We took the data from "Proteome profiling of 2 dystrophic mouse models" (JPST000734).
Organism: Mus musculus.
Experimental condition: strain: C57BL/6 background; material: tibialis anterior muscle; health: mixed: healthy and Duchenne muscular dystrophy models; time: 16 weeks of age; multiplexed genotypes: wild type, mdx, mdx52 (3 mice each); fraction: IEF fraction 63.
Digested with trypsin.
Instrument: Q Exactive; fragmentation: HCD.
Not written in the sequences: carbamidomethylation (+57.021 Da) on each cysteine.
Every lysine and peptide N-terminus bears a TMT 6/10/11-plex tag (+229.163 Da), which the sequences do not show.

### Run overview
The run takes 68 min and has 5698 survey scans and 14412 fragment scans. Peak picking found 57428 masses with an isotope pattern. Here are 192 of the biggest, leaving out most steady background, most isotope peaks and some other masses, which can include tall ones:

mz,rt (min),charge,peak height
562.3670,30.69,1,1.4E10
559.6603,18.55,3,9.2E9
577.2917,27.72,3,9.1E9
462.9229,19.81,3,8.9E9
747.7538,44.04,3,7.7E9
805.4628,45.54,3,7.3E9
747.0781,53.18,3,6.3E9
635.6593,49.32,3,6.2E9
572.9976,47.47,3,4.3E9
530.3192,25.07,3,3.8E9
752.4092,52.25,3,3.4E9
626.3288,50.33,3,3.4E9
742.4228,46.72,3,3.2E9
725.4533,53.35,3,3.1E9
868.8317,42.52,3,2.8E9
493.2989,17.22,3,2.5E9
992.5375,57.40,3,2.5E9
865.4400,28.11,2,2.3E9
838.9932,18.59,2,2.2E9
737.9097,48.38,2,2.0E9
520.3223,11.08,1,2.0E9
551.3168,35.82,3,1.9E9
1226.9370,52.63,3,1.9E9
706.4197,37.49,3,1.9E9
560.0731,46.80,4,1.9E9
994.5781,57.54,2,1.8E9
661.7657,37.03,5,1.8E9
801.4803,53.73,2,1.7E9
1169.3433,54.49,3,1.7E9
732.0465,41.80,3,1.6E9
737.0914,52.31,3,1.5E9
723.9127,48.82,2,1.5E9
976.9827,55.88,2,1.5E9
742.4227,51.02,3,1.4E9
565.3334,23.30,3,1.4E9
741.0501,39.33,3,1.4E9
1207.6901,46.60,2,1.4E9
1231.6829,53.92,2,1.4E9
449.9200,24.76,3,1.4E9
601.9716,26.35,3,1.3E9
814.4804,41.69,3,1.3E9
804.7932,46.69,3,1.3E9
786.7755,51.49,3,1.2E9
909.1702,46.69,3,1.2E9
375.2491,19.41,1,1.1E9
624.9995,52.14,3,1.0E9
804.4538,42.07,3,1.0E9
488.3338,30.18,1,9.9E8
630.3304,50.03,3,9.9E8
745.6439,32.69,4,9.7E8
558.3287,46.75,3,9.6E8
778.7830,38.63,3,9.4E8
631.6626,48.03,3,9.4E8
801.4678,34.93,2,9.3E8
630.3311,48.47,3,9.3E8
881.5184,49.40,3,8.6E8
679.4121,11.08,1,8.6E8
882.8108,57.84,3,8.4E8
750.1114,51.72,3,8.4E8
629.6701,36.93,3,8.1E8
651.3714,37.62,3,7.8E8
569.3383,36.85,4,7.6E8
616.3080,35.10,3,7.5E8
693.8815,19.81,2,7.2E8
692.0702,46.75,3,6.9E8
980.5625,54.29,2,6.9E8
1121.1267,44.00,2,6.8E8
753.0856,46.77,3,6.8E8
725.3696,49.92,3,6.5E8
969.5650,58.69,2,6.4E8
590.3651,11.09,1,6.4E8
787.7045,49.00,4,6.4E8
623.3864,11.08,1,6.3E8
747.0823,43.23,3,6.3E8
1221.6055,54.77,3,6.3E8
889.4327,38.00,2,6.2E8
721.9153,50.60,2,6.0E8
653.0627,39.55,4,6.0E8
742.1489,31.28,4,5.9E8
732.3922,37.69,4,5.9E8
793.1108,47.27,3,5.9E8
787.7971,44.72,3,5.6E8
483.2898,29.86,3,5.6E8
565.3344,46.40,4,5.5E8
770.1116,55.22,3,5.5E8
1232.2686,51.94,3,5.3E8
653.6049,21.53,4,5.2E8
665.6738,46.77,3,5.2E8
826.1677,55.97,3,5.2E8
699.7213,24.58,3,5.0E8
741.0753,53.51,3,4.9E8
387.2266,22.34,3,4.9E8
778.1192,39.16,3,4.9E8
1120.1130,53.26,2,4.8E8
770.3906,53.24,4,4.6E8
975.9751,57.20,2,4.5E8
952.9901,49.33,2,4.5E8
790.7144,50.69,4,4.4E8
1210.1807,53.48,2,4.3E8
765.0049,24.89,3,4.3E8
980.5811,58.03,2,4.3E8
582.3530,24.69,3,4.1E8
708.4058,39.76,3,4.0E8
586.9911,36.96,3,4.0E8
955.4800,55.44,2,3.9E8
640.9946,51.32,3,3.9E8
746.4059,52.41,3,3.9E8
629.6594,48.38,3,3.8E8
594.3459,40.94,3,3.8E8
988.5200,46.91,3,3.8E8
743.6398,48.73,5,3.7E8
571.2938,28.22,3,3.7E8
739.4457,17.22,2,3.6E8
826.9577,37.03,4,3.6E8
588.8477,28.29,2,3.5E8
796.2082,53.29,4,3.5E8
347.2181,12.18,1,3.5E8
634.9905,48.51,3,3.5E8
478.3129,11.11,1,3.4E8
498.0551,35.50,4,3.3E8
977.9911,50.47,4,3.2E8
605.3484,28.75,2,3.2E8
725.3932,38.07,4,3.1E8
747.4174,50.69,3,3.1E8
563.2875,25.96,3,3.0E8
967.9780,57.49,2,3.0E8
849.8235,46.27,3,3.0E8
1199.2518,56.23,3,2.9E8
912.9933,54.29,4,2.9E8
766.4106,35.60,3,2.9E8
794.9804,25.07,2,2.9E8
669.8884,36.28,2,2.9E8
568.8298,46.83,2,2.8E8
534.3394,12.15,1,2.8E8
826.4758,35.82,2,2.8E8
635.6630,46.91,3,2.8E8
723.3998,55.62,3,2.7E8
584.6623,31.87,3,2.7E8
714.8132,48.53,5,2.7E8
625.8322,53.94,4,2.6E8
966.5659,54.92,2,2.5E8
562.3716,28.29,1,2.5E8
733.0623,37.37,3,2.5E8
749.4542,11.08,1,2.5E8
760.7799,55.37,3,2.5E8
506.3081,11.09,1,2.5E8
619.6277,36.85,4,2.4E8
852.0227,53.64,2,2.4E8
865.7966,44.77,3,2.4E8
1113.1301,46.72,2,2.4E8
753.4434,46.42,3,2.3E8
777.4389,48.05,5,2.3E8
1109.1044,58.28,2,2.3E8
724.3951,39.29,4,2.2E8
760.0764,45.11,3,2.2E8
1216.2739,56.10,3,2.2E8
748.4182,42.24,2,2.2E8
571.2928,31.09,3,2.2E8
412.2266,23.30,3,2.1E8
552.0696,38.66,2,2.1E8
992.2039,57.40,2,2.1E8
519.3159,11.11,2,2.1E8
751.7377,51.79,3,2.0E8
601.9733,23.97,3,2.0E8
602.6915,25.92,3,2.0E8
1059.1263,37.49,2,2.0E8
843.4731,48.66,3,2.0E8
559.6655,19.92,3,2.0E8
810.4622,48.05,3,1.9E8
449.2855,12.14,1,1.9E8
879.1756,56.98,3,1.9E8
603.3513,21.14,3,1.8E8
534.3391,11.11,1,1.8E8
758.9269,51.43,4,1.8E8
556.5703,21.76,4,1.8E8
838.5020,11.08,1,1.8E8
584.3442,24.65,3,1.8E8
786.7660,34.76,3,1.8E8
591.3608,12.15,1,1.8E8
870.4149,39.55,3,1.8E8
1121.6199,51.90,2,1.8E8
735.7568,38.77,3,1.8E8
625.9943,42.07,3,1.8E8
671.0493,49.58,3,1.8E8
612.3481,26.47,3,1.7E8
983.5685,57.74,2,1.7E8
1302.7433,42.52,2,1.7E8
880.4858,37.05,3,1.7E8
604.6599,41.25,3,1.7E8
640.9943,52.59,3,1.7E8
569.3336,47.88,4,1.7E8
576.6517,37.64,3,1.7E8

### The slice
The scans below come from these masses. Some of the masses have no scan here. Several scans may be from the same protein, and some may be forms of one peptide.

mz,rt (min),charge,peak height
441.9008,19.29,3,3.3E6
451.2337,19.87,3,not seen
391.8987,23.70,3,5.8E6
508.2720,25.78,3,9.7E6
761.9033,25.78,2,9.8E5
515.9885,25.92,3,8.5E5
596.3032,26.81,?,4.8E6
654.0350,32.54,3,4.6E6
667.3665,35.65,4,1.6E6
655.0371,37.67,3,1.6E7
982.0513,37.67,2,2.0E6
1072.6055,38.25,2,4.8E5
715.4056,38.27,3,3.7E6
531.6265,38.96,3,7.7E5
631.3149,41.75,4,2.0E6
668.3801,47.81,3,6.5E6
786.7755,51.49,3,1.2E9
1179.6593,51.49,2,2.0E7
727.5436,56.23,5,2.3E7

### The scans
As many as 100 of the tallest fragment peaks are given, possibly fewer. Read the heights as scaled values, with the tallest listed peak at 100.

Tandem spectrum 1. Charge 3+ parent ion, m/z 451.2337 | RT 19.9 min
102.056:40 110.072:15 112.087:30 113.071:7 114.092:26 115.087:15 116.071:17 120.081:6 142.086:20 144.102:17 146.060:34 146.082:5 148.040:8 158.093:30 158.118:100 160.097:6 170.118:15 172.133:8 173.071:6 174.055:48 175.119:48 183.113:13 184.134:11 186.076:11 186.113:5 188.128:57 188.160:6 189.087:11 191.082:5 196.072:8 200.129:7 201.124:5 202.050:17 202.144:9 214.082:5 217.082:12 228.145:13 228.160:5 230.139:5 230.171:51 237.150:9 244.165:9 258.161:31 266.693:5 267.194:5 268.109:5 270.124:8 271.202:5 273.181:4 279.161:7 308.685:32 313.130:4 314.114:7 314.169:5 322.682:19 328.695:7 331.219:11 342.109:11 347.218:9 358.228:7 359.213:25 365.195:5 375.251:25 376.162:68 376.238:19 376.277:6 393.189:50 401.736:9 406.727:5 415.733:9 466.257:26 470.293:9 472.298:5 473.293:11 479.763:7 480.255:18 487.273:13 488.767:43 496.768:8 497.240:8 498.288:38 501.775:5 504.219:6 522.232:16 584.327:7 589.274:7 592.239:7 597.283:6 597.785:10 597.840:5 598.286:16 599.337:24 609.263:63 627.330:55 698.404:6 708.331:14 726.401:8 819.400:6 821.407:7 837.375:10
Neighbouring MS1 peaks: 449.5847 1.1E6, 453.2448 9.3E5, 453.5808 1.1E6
Peaks accounted for:
* 376.162 = y2-17
* 609.263 = y4
* 627.330 = b3-17
* 230.171 = whole tag
* 393.189 = y2
* 175.119 = y1
* 102.056 = imm E
* 498.288 = b2-17
* 258.161 = b2^2
* 112.087 = imm R-17
* 158.093 = y1-17
* 359.213 = b1
* 322.682 = b3^2
* 480.255 = b6^2
* 522.232 = y3
* 708.331 = y5
* 331.219 = a1
* 837.375 = y6
* 415.733 = b5^2
* 497.240 = y7^2
* 726.401 = b4-17
* 592.239 = y4-17
* 504.219 = y3-18
* 406.727 = b5-18^2
* 314.169 = b3-17^2
Assignment: EREVSEW(diox)R
Match probability: 90%
Alternatives: none found
From: Transforming, acidic coiled-coil containing protein 2 (Tacc2, E9Q8T1)

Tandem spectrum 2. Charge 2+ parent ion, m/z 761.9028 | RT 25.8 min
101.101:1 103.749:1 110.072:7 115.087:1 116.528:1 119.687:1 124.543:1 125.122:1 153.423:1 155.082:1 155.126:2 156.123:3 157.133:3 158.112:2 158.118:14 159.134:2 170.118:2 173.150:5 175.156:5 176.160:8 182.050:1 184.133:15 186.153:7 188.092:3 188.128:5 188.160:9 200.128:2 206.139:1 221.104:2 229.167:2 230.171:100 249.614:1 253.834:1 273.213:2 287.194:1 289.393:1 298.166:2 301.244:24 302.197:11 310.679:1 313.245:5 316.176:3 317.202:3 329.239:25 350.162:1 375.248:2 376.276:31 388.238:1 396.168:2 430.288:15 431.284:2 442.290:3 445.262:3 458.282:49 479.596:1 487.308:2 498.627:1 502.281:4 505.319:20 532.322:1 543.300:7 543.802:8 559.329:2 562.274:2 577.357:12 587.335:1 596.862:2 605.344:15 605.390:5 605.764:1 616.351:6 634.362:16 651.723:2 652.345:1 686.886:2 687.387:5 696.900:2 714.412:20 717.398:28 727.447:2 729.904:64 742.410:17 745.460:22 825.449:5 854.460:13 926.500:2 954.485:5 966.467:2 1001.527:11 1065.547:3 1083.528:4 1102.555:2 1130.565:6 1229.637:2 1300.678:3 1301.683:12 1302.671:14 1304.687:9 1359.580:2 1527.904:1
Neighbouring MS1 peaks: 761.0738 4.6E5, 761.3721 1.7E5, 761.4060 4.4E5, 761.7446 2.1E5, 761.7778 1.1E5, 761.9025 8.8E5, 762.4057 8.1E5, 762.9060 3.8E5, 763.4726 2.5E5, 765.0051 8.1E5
Peaks accounted for:
* 230.171 = whole tag
* 729.904 = parent-64^2
* 458.282 = b2
* 376.276 = y1
* 717.398 = y4-64
* 329.239 = b1
* 301.244 = a1
* 505.319 = y2
* 714.412 = a4
* 742.410 = b4
* 634.362 = y3
* 430.288 = a2
* 605.344 = b3
* 854.460 = y5-64
* 577.357 = a3
* 1001.527 = y6-64
* 110.072 = imm H
* 616.351 = y3-18
* 1130.565 = y7-64
* 954.485 = b6-64
* 825.449 = b5-64
* 1083.528 = b7-64
* 487.308 = y2-18
* 587.335 = b3-18
Assignment: VEFHM(ox)EEK
Match probability: 99%
Alternatives: none found
From: C2 domain-containing protein 2 (C2cd2, E9Q3C1)

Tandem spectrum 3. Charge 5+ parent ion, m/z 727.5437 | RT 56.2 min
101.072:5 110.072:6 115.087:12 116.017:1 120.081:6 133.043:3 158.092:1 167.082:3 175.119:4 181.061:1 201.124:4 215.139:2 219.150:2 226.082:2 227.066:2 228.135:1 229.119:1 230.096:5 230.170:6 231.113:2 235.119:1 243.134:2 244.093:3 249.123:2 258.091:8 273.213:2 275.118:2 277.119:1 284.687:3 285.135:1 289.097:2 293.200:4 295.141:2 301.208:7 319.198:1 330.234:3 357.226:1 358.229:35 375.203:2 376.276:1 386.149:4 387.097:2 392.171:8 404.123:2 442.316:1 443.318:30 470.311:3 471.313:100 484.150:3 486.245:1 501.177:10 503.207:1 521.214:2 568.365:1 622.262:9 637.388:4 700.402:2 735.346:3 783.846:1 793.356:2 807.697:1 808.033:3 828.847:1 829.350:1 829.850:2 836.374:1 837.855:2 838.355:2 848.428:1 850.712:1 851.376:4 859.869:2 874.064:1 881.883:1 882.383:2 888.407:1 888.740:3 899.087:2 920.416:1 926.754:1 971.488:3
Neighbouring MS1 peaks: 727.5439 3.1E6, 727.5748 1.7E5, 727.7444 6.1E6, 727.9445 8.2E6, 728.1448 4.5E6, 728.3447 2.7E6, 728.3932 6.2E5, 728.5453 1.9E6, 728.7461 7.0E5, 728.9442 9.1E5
Peaks accounted for: none
Assignment: unassigned

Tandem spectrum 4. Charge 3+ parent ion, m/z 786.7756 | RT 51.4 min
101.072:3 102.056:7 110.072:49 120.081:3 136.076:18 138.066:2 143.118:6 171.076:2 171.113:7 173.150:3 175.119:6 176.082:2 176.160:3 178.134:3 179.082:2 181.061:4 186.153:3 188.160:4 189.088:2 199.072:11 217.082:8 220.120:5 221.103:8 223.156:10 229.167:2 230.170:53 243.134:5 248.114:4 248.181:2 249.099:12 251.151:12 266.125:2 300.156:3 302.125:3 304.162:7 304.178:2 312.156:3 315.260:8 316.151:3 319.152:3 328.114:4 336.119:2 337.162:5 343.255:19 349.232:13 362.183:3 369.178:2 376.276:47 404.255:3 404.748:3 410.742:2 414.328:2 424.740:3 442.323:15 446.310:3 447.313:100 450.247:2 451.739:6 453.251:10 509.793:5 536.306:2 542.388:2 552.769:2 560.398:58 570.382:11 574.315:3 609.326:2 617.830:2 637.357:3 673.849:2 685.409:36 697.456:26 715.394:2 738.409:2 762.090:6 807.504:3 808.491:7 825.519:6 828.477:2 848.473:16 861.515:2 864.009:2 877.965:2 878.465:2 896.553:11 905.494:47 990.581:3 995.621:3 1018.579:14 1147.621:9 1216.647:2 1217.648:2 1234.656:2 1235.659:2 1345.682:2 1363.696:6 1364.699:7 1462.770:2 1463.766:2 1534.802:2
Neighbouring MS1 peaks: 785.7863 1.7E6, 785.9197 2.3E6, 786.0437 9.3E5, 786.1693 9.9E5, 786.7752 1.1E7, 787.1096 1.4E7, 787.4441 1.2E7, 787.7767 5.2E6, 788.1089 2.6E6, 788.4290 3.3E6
Peaks accounted for:
* 447.313 = y2
* 560.398 = y3
* 230.170 = whole tag
* 110.072 = imm H
* 905.494 = b6
* 376.276 = y1
* 685.409 = b4
* 697.456 = y4
* 343.255 = b1
* 136.076 = imm Y
* 848.473 = b5
* 442.323 = b2
* 1018.579 = b7
* 349.232 = y4^2
* 251.151 = int(HL)
* 570.382 = b3
* 199.072 = int(ES-18)
* 896.553 = y6
* 223.156 = int(HL-28)
* 1147.621 = b8
* 315.260 = a1
* 217.082 = int(ES)
* 808.491 = y5-17
* 102.056 = imm E
* 171.113 = int(GL)
* 1364.699 = b10 isotope
* 143.118 = int(GL-28)
* 825.519 = y5
* 1363.696 = b10
* 337.162 = int(AQH)
* 243.134 = int(LE)
* 101.072 = imm Q
* 990.581 = a7
* 300.156 = int(GLE)
* 316.151 = int(SEV)
* 995.621 = y7
* 404.748 = y5-17^2
* 1463.766 = b11 isotope
* 1345.682 = b10-18
* 1235.659 = b9 isotope
* 1217.648 = b9-18 isotope
* 1216.647 = b9-18
* 542.388 = a3
* 414.328 = a2
* 1234.656 = b9
* 189.088 = int(ES-28)
* 266.125 = int(QH)
* 336.119 = int(DYG)
* 450.247 = int(AQHL)
* 1462.770 = b11
Assignment: LVQDYGLESEVAQHLAK
Match probability: 99%
Alternatives: none found
From: Glycerol-3-phosphate dehydrogenase, mitochondrial (Gpd2, Q64521)

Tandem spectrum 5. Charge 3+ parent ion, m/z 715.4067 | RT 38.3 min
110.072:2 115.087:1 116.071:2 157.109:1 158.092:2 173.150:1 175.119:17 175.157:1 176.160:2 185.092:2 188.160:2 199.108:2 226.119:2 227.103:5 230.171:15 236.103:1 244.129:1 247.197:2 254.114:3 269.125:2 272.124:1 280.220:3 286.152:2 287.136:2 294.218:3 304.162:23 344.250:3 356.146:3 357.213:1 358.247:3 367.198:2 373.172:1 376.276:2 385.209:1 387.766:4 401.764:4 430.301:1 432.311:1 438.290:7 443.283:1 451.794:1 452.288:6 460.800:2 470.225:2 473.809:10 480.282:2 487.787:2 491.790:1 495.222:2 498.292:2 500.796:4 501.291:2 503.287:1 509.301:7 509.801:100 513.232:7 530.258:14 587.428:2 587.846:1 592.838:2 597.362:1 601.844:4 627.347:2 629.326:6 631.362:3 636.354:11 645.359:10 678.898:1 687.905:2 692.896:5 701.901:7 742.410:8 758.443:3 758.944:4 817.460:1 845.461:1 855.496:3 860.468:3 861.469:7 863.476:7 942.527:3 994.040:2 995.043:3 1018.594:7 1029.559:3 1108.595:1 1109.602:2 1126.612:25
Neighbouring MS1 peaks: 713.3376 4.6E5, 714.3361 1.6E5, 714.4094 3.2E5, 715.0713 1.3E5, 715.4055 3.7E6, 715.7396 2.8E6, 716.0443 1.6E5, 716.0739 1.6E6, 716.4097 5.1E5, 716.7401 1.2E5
Peaks accounted for:
* 509.801 = b5^2
* 1126.612 = y10
* 304.162 = y2
* 175.119 = y1
* 230.171 = whole tag
* 530.258 = y4
* 636.354 = b8-18^2
* 645.359 = b8^2
* 742.410 = y6
* 513.232 = y4-17
* 701.901 = b9^2
* 1018.594 = b5
* 629.326 = y5
* 452.288 = b4^2
* 692.896 = b9-18^2
* 227.103 = int(PE)
* 401.764 = b3^2
* 500.796 = b5-18^2
* 601.844 = b7^2
* 758.944 = b10^2 isotope
* 358.247 = b2^2
* 254.114 = int(PSS-18)
* 356.146 = int(PEE)
* 758.443 = b10^2
* 1029.559 = y9
* 942.527 = y8
* 294.218 = b1^2
* 855.496 = y7
* 199.108 = int(PE-28)
* 498.292 = int(PSSIL)
* 587.428 = b1
* 287.136 = y2-17
* 158.092 = y1-17
* 501.291 = b5-17^2
* 1109.602 = y10-18 isotope
* 592.838 = b7-18^2
* 185.092 = int(PS)
* 286.152 = y2-18
* 385.209 = int(PSSI)
* 597.362 = int(PSSILV)
* 272.124 = int(PSS)
* 1108.595 = y10-18
* 157.109 = y1-18
* 443.283 = b4-18^2
Assignment: KQSTDPSSILVPEER
Match probability: 99%
Alternatives: none found
From: Transforming, acidic coiled-coil containing protein 2 (Tacc2, E9Q8T1)

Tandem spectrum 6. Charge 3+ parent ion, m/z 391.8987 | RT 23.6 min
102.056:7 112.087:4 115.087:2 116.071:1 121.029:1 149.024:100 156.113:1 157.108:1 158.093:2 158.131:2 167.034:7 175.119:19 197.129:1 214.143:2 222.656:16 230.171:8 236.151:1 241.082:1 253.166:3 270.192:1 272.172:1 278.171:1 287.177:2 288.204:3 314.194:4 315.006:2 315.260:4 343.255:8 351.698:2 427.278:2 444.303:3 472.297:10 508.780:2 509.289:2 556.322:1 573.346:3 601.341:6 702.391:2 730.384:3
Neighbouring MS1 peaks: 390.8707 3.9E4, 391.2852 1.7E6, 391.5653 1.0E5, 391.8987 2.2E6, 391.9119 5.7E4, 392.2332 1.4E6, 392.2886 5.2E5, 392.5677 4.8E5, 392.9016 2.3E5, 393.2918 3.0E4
Peaks accounted for:
* 175.119 = y1
* 222.656 = y3^2
* 472.297 = b2
* 230.171 = whole tag
* 343.255 = b1
* 102.056 = imm E
* 601.341 = b3
* 112.087 = imm R-17
* 315.260 = a1
* 288.204 = y2
* 444.303 = y3
* 573.346 = y4
* 730.384 = b4
* 287.177 = y4^2
* 427.278 = y3-17
* 214.143 = y3-17^2
* 351.698 = y5^2
* 702.391 = y5
* 158.093 = y1-17
* 270.192 = y2-18
* 556.322 = y4-17
* 278.171 = y4-18^2
* 157.108 = y1-18
Assignment: IEEERLR
Match probability: 75%
Alternatives: LEEERIR, 10%; LEEERLR, 10%
From: Golgi resident protein GCP60 (Acbd3, Q8BMP6) (or a close relative)

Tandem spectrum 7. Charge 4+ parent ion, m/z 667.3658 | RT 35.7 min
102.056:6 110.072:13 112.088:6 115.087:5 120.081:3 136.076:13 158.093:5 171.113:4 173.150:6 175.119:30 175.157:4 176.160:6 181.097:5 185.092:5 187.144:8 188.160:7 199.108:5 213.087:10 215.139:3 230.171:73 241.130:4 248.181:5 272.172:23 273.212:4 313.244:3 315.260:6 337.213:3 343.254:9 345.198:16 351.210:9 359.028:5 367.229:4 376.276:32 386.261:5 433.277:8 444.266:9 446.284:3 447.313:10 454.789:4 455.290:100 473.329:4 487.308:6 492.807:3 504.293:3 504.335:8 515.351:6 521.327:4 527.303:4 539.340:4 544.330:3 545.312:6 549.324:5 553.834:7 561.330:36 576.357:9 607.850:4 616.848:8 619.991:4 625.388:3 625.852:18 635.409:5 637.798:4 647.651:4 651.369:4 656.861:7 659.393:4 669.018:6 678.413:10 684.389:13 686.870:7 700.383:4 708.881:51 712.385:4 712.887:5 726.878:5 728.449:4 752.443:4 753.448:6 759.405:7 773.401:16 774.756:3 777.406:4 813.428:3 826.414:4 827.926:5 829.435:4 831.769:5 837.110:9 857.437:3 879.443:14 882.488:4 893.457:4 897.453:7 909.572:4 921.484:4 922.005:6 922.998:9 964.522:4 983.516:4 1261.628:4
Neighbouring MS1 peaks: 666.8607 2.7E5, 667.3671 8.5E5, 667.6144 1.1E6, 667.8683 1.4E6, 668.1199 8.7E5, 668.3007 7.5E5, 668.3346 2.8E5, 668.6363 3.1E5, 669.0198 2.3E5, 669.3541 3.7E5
Peaks accounted for:
* 455.290 = y5^2
* 230.171 = whole tag
* 708.881 = b11^2
* 561.330 = y7^2
* 175.119 = y1
* 625.852 = y8^2
* 773.401 = b12^2
* 345.198 = b1
* 879.443 = b14^2
* 684.389 = b4-17
* 136.076 = imm Y
* 678.413 = y3-17
* 213.087 = int(PD)
* 351.210 = b4^2
* 444.266 = b2
* 616.848 = y8-18^2
* 187.144 = int(TI-28)
* 112.088 = imm R-17
* 515.351 = y2-17
* 545.312 = b3
* 102.056 = imm E
* 158.093 = y1-17
* 185.092 = int(PD-28)
* 827.926 = y12^2
* 726.878 = y10^2
* 181.097 = int(PT-18)
* 199.108 = int(PT)
* 777.406 = y11^2
* 521.327 = int(YK)
* 909.572 = y5
* 171.113 = int(PT-28)
* 882.488 = b6-17
* 607.850 = b9^2
* 983.516 = y15^2
* 651.369 = b10^2
* 527.303 = b3-18
* 215.139 = int(TI)
* 446.284 = y5-18^2
* 504.293 = y6-17^2
* 774.756 = y18^3
Assignment: DVTRPTITTSDEPDTLYKR
Match probability: 99%
Alternatives: none found
From: Small ribosomal subunit protein uS10m (Mrps10, Q80ZK0)

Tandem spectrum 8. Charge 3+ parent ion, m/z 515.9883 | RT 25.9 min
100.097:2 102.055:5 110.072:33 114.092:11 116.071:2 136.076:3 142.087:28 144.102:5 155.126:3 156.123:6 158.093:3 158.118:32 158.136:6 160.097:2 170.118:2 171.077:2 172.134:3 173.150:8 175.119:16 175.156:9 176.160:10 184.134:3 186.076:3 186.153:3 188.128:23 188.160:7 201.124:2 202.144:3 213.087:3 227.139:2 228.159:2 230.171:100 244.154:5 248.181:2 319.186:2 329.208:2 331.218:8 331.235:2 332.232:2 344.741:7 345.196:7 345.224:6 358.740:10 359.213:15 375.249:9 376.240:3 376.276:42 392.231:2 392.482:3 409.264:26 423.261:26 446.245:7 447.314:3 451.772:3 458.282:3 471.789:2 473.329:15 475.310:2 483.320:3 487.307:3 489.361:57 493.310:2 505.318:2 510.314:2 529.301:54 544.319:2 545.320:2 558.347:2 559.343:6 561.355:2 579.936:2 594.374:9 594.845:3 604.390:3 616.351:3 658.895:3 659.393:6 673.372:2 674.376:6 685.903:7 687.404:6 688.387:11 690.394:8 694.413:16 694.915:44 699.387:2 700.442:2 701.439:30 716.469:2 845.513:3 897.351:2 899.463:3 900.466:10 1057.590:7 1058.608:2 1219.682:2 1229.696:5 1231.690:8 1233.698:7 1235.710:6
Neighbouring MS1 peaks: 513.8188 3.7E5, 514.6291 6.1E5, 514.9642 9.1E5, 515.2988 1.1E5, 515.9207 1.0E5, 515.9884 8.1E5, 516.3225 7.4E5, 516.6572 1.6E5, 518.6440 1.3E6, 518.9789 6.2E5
Peaks accounted for:
* 230.171 = whole tag
* 489.361 = y2
* 529.301 = b5^2
* 376.276 = y1
* 701.439 = y4
* 423.261 = b3^2
* 359.213 = b1
* 358.740 = b2^2
* 594.374 = y6^2
* 331.218 = a1
* 1057.590 = b5
* 102.055 = imm E
* 604.390 = y3
* 845.513 = b3
* 510.314 = parent-17^3
* 716.469 = b2
* 471.789 = b4^2
* 699.387 = int(KEPD)
Assignment: EKEPDLK
Match probability: 99%
Alternatives: none found
From: Calcineurin-binding protein cabin-1 (Cabin1, G3X8Q1)

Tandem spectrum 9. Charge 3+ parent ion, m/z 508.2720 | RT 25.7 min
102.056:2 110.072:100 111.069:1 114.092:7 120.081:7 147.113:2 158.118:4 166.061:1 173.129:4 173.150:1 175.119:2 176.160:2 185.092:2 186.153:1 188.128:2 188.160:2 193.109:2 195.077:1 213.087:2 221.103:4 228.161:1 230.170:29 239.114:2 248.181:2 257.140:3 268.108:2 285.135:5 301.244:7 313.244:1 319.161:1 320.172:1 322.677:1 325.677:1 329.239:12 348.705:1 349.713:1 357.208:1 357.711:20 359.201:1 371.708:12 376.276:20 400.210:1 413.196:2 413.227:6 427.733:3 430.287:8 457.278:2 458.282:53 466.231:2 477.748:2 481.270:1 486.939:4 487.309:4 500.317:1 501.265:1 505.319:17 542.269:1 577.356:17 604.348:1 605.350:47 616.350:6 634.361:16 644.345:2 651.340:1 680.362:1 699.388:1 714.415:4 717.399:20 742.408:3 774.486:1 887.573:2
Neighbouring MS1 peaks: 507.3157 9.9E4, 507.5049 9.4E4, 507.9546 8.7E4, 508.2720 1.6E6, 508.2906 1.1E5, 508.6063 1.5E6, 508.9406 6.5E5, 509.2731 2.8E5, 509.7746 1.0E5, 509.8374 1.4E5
The same neutral mass as scan 2, at another charge and at about the same time. The peaks in common include scan 2's b1, b2, b3, b4, y1, y2 and y3.
Peaks accounted for:
* 110.072 = imm H
* 458.282 = b2
* 605.350 = b3
* 230.170 = whole tag
* 376.276 = y1
* 717.399 = y4-64
* 505.319 = y2
* 577.356 = a3
* 634.361 = y3
* 329.239 = b1
* 371.708 = b4^2
* 430.287 = a2
* 301.244 = a1
* 120.081 = imm F
* 616.350 = y3-18
* 285.135 = int(FH)
* 487.309 = y2-18
* 486.939 = parent-64^3
* 714.415 = a4
* 742.408 = b4
* 257.140 = int(FH-28)
* 102.056 = imm E
Assignment: VEFHM(ox)EEK
Match probability: 99%
Alternatives: none found
From: C2 domain-containing protein 2 (C2cd2, E9Q3C1)

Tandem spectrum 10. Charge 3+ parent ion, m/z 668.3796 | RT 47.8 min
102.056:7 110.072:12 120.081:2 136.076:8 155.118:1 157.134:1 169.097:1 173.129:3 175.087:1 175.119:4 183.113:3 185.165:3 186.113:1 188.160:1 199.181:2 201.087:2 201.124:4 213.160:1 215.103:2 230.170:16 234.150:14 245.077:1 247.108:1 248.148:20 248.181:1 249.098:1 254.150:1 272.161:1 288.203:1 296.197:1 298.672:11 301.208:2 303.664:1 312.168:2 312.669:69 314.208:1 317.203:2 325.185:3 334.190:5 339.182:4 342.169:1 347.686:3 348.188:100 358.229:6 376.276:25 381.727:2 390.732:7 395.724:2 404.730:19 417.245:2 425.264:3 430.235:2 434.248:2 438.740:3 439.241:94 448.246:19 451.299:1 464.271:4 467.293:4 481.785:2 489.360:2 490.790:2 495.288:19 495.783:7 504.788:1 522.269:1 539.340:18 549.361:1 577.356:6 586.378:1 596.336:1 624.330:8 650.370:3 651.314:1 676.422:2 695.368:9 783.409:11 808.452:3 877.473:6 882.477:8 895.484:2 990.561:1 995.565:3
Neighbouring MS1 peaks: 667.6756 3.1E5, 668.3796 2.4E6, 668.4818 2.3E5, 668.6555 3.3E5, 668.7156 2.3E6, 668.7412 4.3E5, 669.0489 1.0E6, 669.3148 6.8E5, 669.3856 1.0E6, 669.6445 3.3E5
Peaks accounted for:
* 348.188 = b5^2
* 439.241 = b7-18^2
* 312.669 = b4^2
* 376.276 = y1
* 248.148 = b3^2
* 404.730 = b6^2
* 448.246 = b7^2
* 495.288 = b3
* 539.340 = y2
* 230.170 = whole tag
* 110.072 = imm H
* 783.409 = y4
* 695.368 = b5
* 136.076 = imm Y
* 882.477 = y5
* 624.330 = b4
* 495.783 = b8-18^2
* 102.056 = imm E
* 358.229 = b2
* 877.473 = b7-18
* 467.293 = a3
* 339.182 = b5-18^2
* 201.124 = int(LS)
* 650.370 = y3-18
* 183.113 = int(LS-18)
* 185.165 = int(IV-28)
* 173.129 = int(LS-28)
* 995.565 = y6
* 808.452 = b6
* 895.484 = b7
* 395.724 = b6-18^2
* 301.208 = b1
* 201.087 = int(EA)
* 215.103 = int(VD)
* 245.077 = int(DE)
* 213.160 = int(IV)
* 596.336 = a4
* 303.664 = b4-18^2
* 254.150 = int(ALS-18)
* 990.561 = b8-18
* 272.161 = int(ALS)
* 296.197 = int(LSI-18)
* 314.208 = int(LSI)
* 504.788 = b8^2
Assignment: AGHEALSIIVDEYK
Match probability: 99%
Alternatives: none found
From: Coiled-coil domain-containing protein 91 (Ccdc91, Q9D8L5)

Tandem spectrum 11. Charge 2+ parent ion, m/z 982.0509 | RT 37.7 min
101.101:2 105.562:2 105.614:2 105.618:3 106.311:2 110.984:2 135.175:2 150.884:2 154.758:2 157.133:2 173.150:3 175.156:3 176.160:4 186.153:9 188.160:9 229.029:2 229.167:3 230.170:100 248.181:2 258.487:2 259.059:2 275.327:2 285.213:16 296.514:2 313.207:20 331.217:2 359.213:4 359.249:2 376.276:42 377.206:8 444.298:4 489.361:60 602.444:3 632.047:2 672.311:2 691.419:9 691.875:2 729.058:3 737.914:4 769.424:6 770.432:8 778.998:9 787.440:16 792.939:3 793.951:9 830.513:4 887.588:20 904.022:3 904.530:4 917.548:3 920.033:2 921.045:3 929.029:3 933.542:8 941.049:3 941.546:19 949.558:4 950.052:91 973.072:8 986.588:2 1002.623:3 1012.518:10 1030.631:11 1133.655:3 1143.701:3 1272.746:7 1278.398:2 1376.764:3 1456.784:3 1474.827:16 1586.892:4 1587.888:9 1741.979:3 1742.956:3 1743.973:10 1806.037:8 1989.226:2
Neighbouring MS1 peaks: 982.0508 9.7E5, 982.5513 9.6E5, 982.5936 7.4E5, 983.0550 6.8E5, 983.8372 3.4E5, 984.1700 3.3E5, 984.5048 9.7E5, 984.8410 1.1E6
Peaks accounted for:
* 230.170 = whole tag
* 950.052 = parent-64^2
* 489.361 = y2
* 376.276 = y1
* 887.588 = y5
* 1012.518 = b8-64
* 793.951 = y12^2
* 377.206 = b1
* 1586.892 = y12
* 602.444 = y3
* 1002.623 = y6
* 1376.764 = y10
* 359.249 = y1-17
Assignment: M(ox)PLSEASDRELLK
Match probability: 99%
Alternatives: none found
From: Ribosome-releasing factor 2, mitochondrial (Gfm2, Q8R2Q4)

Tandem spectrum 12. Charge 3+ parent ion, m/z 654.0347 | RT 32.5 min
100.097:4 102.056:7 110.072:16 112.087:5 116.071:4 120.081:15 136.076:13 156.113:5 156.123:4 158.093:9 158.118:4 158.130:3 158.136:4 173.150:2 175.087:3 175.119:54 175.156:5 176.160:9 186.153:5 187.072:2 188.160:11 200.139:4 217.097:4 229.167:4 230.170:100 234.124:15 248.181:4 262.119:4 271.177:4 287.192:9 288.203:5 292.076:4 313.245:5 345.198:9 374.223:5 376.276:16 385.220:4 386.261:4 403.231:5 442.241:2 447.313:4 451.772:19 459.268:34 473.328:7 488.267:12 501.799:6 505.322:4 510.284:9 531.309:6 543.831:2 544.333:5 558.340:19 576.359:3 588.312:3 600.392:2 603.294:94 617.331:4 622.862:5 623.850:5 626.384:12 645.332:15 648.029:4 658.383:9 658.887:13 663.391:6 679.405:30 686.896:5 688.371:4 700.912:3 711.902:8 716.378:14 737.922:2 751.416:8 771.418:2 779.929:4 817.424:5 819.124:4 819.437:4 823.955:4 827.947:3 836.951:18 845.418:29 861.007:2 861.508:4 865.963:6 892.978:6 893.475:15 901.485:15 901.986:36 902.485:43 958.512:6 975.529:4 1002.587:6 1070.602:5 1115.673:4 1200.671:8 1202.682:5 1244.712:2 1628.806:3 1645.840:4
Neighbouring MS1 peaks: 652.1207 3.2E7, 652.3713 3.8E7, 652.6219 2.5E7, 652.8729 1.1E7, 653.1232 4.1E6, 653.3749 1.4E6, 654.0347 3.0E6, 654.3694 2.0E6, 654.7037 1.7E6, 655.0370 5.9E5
Peaks accounted for:
* 230.170 = whole tag
* 603.294 = b4
* 175.119 = y1
* 459.268 = y4
* 679.405 = y10^2
* 845.418 = b6
* 558.340 = y8^2
* 836.951 = b12^2
* 645.332 = y6
* 716.378 = b5
* 658.887 = b8^2 isotope
* 488.267 = b3
* 158.093 = y1-17
* 287.192 = b1
* 658.383 = b8^2
* 751.416 = b10^2
* 102.056 = imm E
* 958.512 = b7
* 1002.587 = y7
* 501.799 = y7^2
* 622.862 = y9^2
* 288.203 = y2
* 817.424 = a6
* 374.223 = b2
* 112.087 = imm R-17
* 686.896 = b9^2
* 544.333 = int(KGE)
* 271.177 = y2-17
* 779.929 = b11^2
* 385.220 = y3-17
* 648.029 = parent-18^3
* 1115.673 = y8
* 588.312 = y5
* 827.947 = b12-18^2
* 1244.712 = y9
* 442.241 = y4-17
* 600.392 = int(EIK)
* 187.072 = int(GE)
* 771.418 = b11-17^2
Assignment: GSNDLEIKGEGNIR
Match probability: 99%
Alternatives: none found
From: Collagen alpha-2(V) chain (Col5a2, Q3U962)

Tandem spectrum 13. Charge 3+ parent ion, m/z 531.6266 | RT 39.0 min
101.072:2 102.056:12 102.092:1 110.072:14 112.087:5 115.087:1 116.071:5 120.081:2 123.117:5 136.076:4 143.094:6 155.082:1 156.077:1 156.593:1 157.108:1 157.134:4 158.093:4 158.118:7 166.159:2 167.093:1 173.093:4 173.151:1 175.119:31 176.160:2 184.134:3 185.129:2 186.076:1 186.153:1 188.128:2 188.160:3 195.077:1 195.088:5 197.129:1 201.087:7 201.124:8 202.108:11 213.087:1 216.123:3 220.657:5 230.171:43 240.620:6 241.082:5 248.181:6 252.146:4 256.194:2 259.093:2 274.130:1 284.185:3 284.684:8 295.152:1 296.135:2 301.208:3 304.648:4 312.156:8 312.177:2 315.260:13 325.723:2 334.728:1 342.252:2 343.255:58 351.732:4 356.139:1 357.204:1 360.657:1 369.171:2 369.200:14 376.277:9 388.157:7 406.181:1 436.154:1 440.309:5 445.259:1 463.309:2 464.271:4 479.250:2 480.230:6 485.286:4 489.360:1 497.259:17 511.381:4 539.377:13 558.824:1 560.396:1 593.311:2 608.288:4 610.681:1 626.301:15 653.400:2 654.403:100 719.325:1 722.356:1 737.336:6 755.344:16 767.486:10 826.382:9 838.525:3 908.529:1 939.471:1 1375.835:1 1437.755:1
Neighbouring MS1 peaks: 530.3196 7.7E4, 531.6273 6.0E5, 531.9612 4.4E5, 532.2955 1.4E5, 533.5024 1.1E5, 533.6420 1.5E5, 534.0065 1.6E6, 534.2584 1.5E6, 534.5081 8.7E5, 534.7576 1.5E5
Peaks accounted for:
* 654.403 = b4
* 343.255 = b1
* 230.171 = whole tag
* 175.119 = y1
* 497.259 = y4
* 755.344 = y6
* 626.301 = y5
* 110.072 = imm H
* 369.200 = y3
* 539.377 = b3
* 315.260 = a1
* 102.056 = imm E
* 767.486 = b5
* 826.382 = y7
* 312.156 = int(PVD)
* 201.087 = int(AE)
* 737.336 = y6-18
* 480.230 = y4-17
* 240.620 = y4-17^2
* 195.088 = int(GH)
* 440.309 = b2
* 112.087 = imm R-17
* 241.082 = int(EE-18)
* 608.288 = y5-18
* 304.648 = y5-18^2
* 511.381 = a3
* 158.093 = y1-17
* 157.134 = int(LA-28)
* 173.093 = int(AE-28)
* 838.525 = b6
* 312.177 = y2
* 185.129 = int(LA)
* 369.171 = y6-18^2
* 101.072 = imm Q
* 479.250 = y4-18
* 259.093 = int(EE)
* 197.129 = int(PV)
* 156.593 = y2^2
* 295.152 = y2-17
* 167.093 = int(GH-28)
* 157.108 = y1-18
* 939.471 = y8
Assignment: LPVDLAEEQGHR
Match probability: 99%
Alternatives: none found
From: Cyclin-dependent kinase 4 inhibitor B (Cdkn2b, P55271)

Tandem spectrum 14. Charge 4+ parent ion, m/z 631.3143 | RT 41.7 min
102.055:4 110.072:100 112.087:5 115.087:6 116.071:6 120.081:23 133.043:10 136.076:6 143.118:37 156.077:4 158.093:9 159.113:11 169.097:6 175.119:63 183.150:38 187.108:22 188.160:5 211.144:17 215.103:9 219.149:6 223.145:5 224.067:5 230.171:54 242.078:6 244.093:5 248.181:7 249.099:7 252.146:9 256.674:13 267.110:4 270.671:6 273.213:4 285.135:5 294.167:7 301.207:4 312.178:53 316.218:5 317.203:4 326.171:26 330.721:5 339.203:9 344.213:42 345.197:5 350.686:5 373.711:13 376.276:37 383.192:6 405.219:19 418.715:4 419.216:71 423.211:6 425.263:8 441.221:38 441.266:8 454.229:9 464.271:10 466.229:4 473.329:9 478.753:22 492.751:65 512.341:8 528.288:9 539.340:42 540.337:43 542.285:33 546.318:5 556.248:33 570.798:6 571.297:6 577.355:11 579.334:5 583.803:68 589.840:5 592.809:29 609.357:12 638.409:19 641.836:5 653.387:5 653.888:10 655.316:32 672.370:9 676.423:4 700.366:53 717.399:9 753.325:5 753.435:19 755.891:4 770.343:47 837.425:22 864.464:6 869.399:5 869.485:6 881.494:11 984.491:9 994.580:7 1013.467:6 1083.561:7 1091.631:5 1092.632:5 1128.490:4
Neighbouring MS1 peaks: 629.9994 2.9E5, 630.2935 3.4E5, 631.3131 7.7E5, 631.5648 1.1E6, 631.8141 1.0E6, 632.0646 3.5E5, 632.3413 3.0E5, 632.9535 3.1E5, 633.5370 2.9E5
Peaks accounted for:
* 110.072 = imm H
* 419.216 = b5^2
* 583.803 = b8-18^2
* 492.751 = b6^2
* 175.119 = y1
* 230.171 = whole tag
* 312.178 = y2
* 700.366 = b4
* 770.343 = y6
* 540.337 = b3
* 344.213 = b1
* 183.150 = int(PL-28)
* 441.221 = y3
* 556.248 = y4
* 542.285 = b7^2
* 655.316 = y5
* 592.809 = b8^2
* 326.171 = int(PLD)
* 120.081 = imm F
* 187.108 = int(SV)
* 837.425 = b5
* 211.144 = int(PL)
* 159.113 = int(SV-28)
* 133.043 = imm C(cam)
* 984.491 = b6
* 672.370 = a4
* 215.103 = int(VD)
* 158.093 = y1-17
* 512.341 = a3
* 441.266 = b2
* 249.099 = int(EH-18)
* 1083.561 = b7
* 294.167 = y2-18
* 383.192 = int(PLDG)
* 169.097 = int(SV-18)
* 423.211 = y3-18
* 1013.467 = y9
* 316.218 = a1
* 285.135 = int(HF)
* 112.087 = imm R-17
* 102.055 = imm E
* 1128.490 = y10
* 267.110 = int(EH)
Assignment: NPVCHFVTPLDGSVDVDEHR
Match probability: 99%
Alternatives: none found
From: MLX-interacting protein (Mlxip, Q2VPU4)

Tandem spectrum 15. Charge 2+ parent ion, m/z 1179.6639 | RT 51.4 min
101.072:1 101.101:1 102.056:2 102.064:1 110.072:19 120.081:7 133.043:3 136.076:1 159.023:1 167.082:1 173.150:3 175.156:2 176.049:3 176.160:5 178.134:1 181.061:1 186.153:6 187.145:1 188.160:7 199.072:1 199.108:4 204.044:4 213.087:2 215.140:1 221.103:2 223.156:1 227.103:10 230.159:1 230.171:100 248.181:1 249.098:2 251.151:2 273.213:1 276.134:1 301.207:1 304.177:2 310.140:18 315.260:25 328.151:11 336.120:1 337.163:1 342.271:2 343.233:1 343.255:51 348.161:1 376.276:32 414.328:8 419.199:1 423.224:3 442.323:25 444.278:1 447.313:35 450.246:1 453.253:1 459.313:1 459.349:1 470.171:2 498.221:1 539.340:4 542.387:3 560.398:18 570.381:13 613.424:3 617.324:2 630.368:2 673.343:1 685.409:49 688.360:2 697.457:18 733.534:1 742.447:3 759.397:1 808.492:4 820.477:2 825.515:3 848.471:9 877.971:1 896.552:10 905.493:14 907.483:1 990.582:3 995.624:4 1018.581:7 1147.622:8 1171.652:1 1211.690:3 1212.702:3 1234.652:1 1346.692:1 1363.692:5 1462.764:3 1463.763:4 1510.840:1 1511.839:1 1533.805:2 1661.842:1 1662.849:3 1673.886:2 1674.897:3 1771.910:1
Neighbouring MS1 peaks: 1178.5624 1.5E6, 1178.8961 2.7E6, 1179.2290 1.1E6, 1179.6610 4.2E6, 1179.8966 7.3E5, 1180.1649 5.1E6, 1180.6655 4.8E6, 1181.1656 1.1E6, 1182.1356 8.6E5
The same neutral mass as scan 4, at another charge and at about the same time. The peaks in common include that scan's b11, y1, y2, y3, y4, y5, y6 and y7.
Peaks accounted for:
* 230.171 = whole tag
* 343.255 = b1
* 685.409 = b4
* 447.313 = y2
* 376.276 = y1
* 442.323 = b2
* 315.260 = a1
* 110.072 = imm H
* 560.398 = y3
* 697.457 = y4
* 905.493 = b6
* 570.381 = b3
* 896.552 = y6
* 848.471 = b5
* 414.328 = a2
* 1147.622 = b8
* 1018.581 = b7
* 1363.692 = b10
* 808.492 = y5-17
* 995.624 = y7
* 1463.763 = b11 isotope
* 1212.702 = y9 isotope
* 1462.764 = b11
* 825.515 = y5
* 542.387 = a3
* 1211.690 = y9
* 990.582 = a7
* 251.151 = int(HL)
* 820.477 = a5
* 1533.805 = b12
* 102.056 = imm E
* 101.072 = imm Q
* 337.163 = int(AQH)
* 450.246 = int(AQHL)
* 1771.910 = y14-17
* 1511.839 = y12 isotope
* 136.076 = imm Y
* 336.120 = int(DYG)
* 1234.652 = b9
* 223.156 = int(HL-28)
* 1510.840 = y12
Assignment: LVQDYGLESEVAQHLAK
Match probability: 99%
Alternatives: none found
From: Glycerol-3-phosphate dehydrogenase, mitochondrial (Gpd2, Q64521)

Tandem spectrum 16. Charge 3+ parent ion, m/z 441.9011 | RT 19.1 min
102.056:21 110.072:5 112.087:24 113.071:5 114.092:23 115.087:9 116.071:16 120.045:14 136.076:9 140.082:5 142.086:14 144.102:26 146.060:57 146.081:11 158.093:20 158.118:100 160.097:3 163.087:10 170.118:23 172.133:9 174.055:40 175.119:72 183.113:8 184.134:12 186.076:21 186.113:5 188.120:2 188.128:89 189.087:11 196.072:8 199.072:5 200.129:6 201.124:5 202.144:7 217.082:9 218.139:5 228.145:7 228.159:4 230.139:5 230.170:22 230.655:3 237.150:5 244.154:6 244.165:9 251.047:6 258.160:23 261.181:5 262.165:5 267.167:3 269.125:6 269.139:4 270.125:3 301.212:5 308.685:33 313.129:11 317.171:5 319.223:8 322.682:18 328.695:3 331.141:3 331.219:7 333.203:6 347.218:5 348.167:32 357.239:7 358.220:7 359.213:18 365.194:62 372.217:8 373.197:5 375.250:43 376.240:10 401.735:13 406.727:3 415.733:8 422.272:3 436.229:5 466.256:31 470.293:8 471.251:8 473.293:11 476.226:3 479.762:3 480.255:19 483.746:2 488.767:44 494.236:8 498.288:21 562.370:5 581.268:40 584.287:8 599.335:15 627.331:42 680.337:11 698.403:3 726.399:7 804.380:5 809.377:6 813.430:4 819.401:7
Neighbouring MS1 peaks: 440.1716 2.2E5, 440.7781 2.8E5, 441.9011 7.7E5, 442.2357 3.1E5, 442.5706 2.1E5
Relative to scan 1, the neutral mass is about 28.00 Da lighter. Recurring here: scan 1's b1, b2^2, b3^2, b5^2, b6^2 and y1. Shifted by that mass: scan 1's y2 to 365.194, y3 to 494.236, y4 to 581.268, y5 to 680.337, y6 to 809.377.
Peaks accounted for:
* 175.119 = y1
* 365.194 = y2
* 627.331 = b3-17
* 581.268 = y4
* 348.167 = y2-17
* 112.087 = imm R-17
* 258.160 = b2^2
* 230.170 = whole tag
* 498.288 = b2-17
* 102.056 = imm E
* 158.093 = y1-17
* 480.255 = b6^2
* 359.213 = b1
* 322.682 = b3^2
* 680.337 = y5
* 494.236 = y3
* 415.733 = b5^2
* 372.217 = b4^2
* 471.251 = b6-18^2
* 331.219 = a1
* 726.399 = b4-17
* 809.377 = y6
* 436.229 = parent-17^3
* 813.430 = b5-17
* 406.727 = b5-18^2
* 476.226 = y3-18
Assignment: EREVSEW(kyn)R
Match probability: 90%
Alternatives: none found
From: Transforming, acidic coiled-coil containing protein 2 (Tacc2, E9Q8T1)

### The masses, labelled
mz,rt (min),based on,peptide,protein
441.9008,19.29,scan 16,EREVSEW(kyn)R,Tacc2
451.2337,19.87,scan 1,EREVSEW(diox)R,Tacc2
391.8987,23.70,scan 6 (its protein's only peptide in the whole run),IEEERLR (I or L uncertain),Acbd3 (or a close relative) (rests on one peptide)
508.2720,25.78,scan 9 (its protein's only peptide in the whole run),VEFHM(ox)EEK,C2cd2 (rests on one peptide)
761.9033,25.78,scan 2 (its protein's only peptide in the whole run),VEFHM(ox)EEK,C2cd2 (rests on one peptide)
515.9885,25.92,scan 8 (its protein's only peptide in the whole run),EKEPDLK,Cabin1 (rests on one peptide)
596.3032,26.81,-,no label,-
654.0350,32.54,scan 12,GSNDLEIKGEGNIR,Col5a2
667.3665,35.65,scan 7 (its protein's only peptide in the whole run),DVTRPTITTSDEPDTLYKR,Mrps10 (rests on one peptide)
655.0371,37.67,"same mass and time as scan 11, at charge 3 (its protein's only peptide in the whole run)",M(ox)PLSEASDRELLK,Gfm2 (rests on one peptide)
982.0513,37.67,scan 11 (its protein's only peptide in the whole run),M(ox)PLSEASDRELLK,Gfm2 (rests on one peptide)
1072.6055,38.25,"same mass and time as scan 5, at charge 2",KQSTDPSSILVPEER,Tacc2
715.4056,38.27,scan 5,KQSTDPSSILVPEER,Tacc2
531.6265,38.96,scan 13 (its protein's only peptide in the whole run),LPVDLAEEQGHR,Cdkn2b (rests on one peptide)
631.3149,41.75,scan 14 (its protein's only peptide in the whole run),NPVCHFVTPLDGSVDVDEHR,Mlxip (rests on one peptide)
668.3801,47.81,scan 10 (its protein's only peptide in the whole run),AGHEALSIIVDEYK,Ccdc91 (rests on one peptide)
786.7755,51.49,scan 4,LVQDYGLESEVAQHLAK,Gpd2
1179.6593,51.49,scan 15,LVQDYGLESEVAQHLAK,Gpd2
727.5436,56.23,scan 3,no label,-

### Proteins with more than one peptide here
- Scans 1, 5 and 16: 2 peptides of Transforming, acidic coiled-coil containing protein 2 (Tacc2, E9Q8T1). These scans cover residues 827-841 and 2693-2700 of its 2879 residues.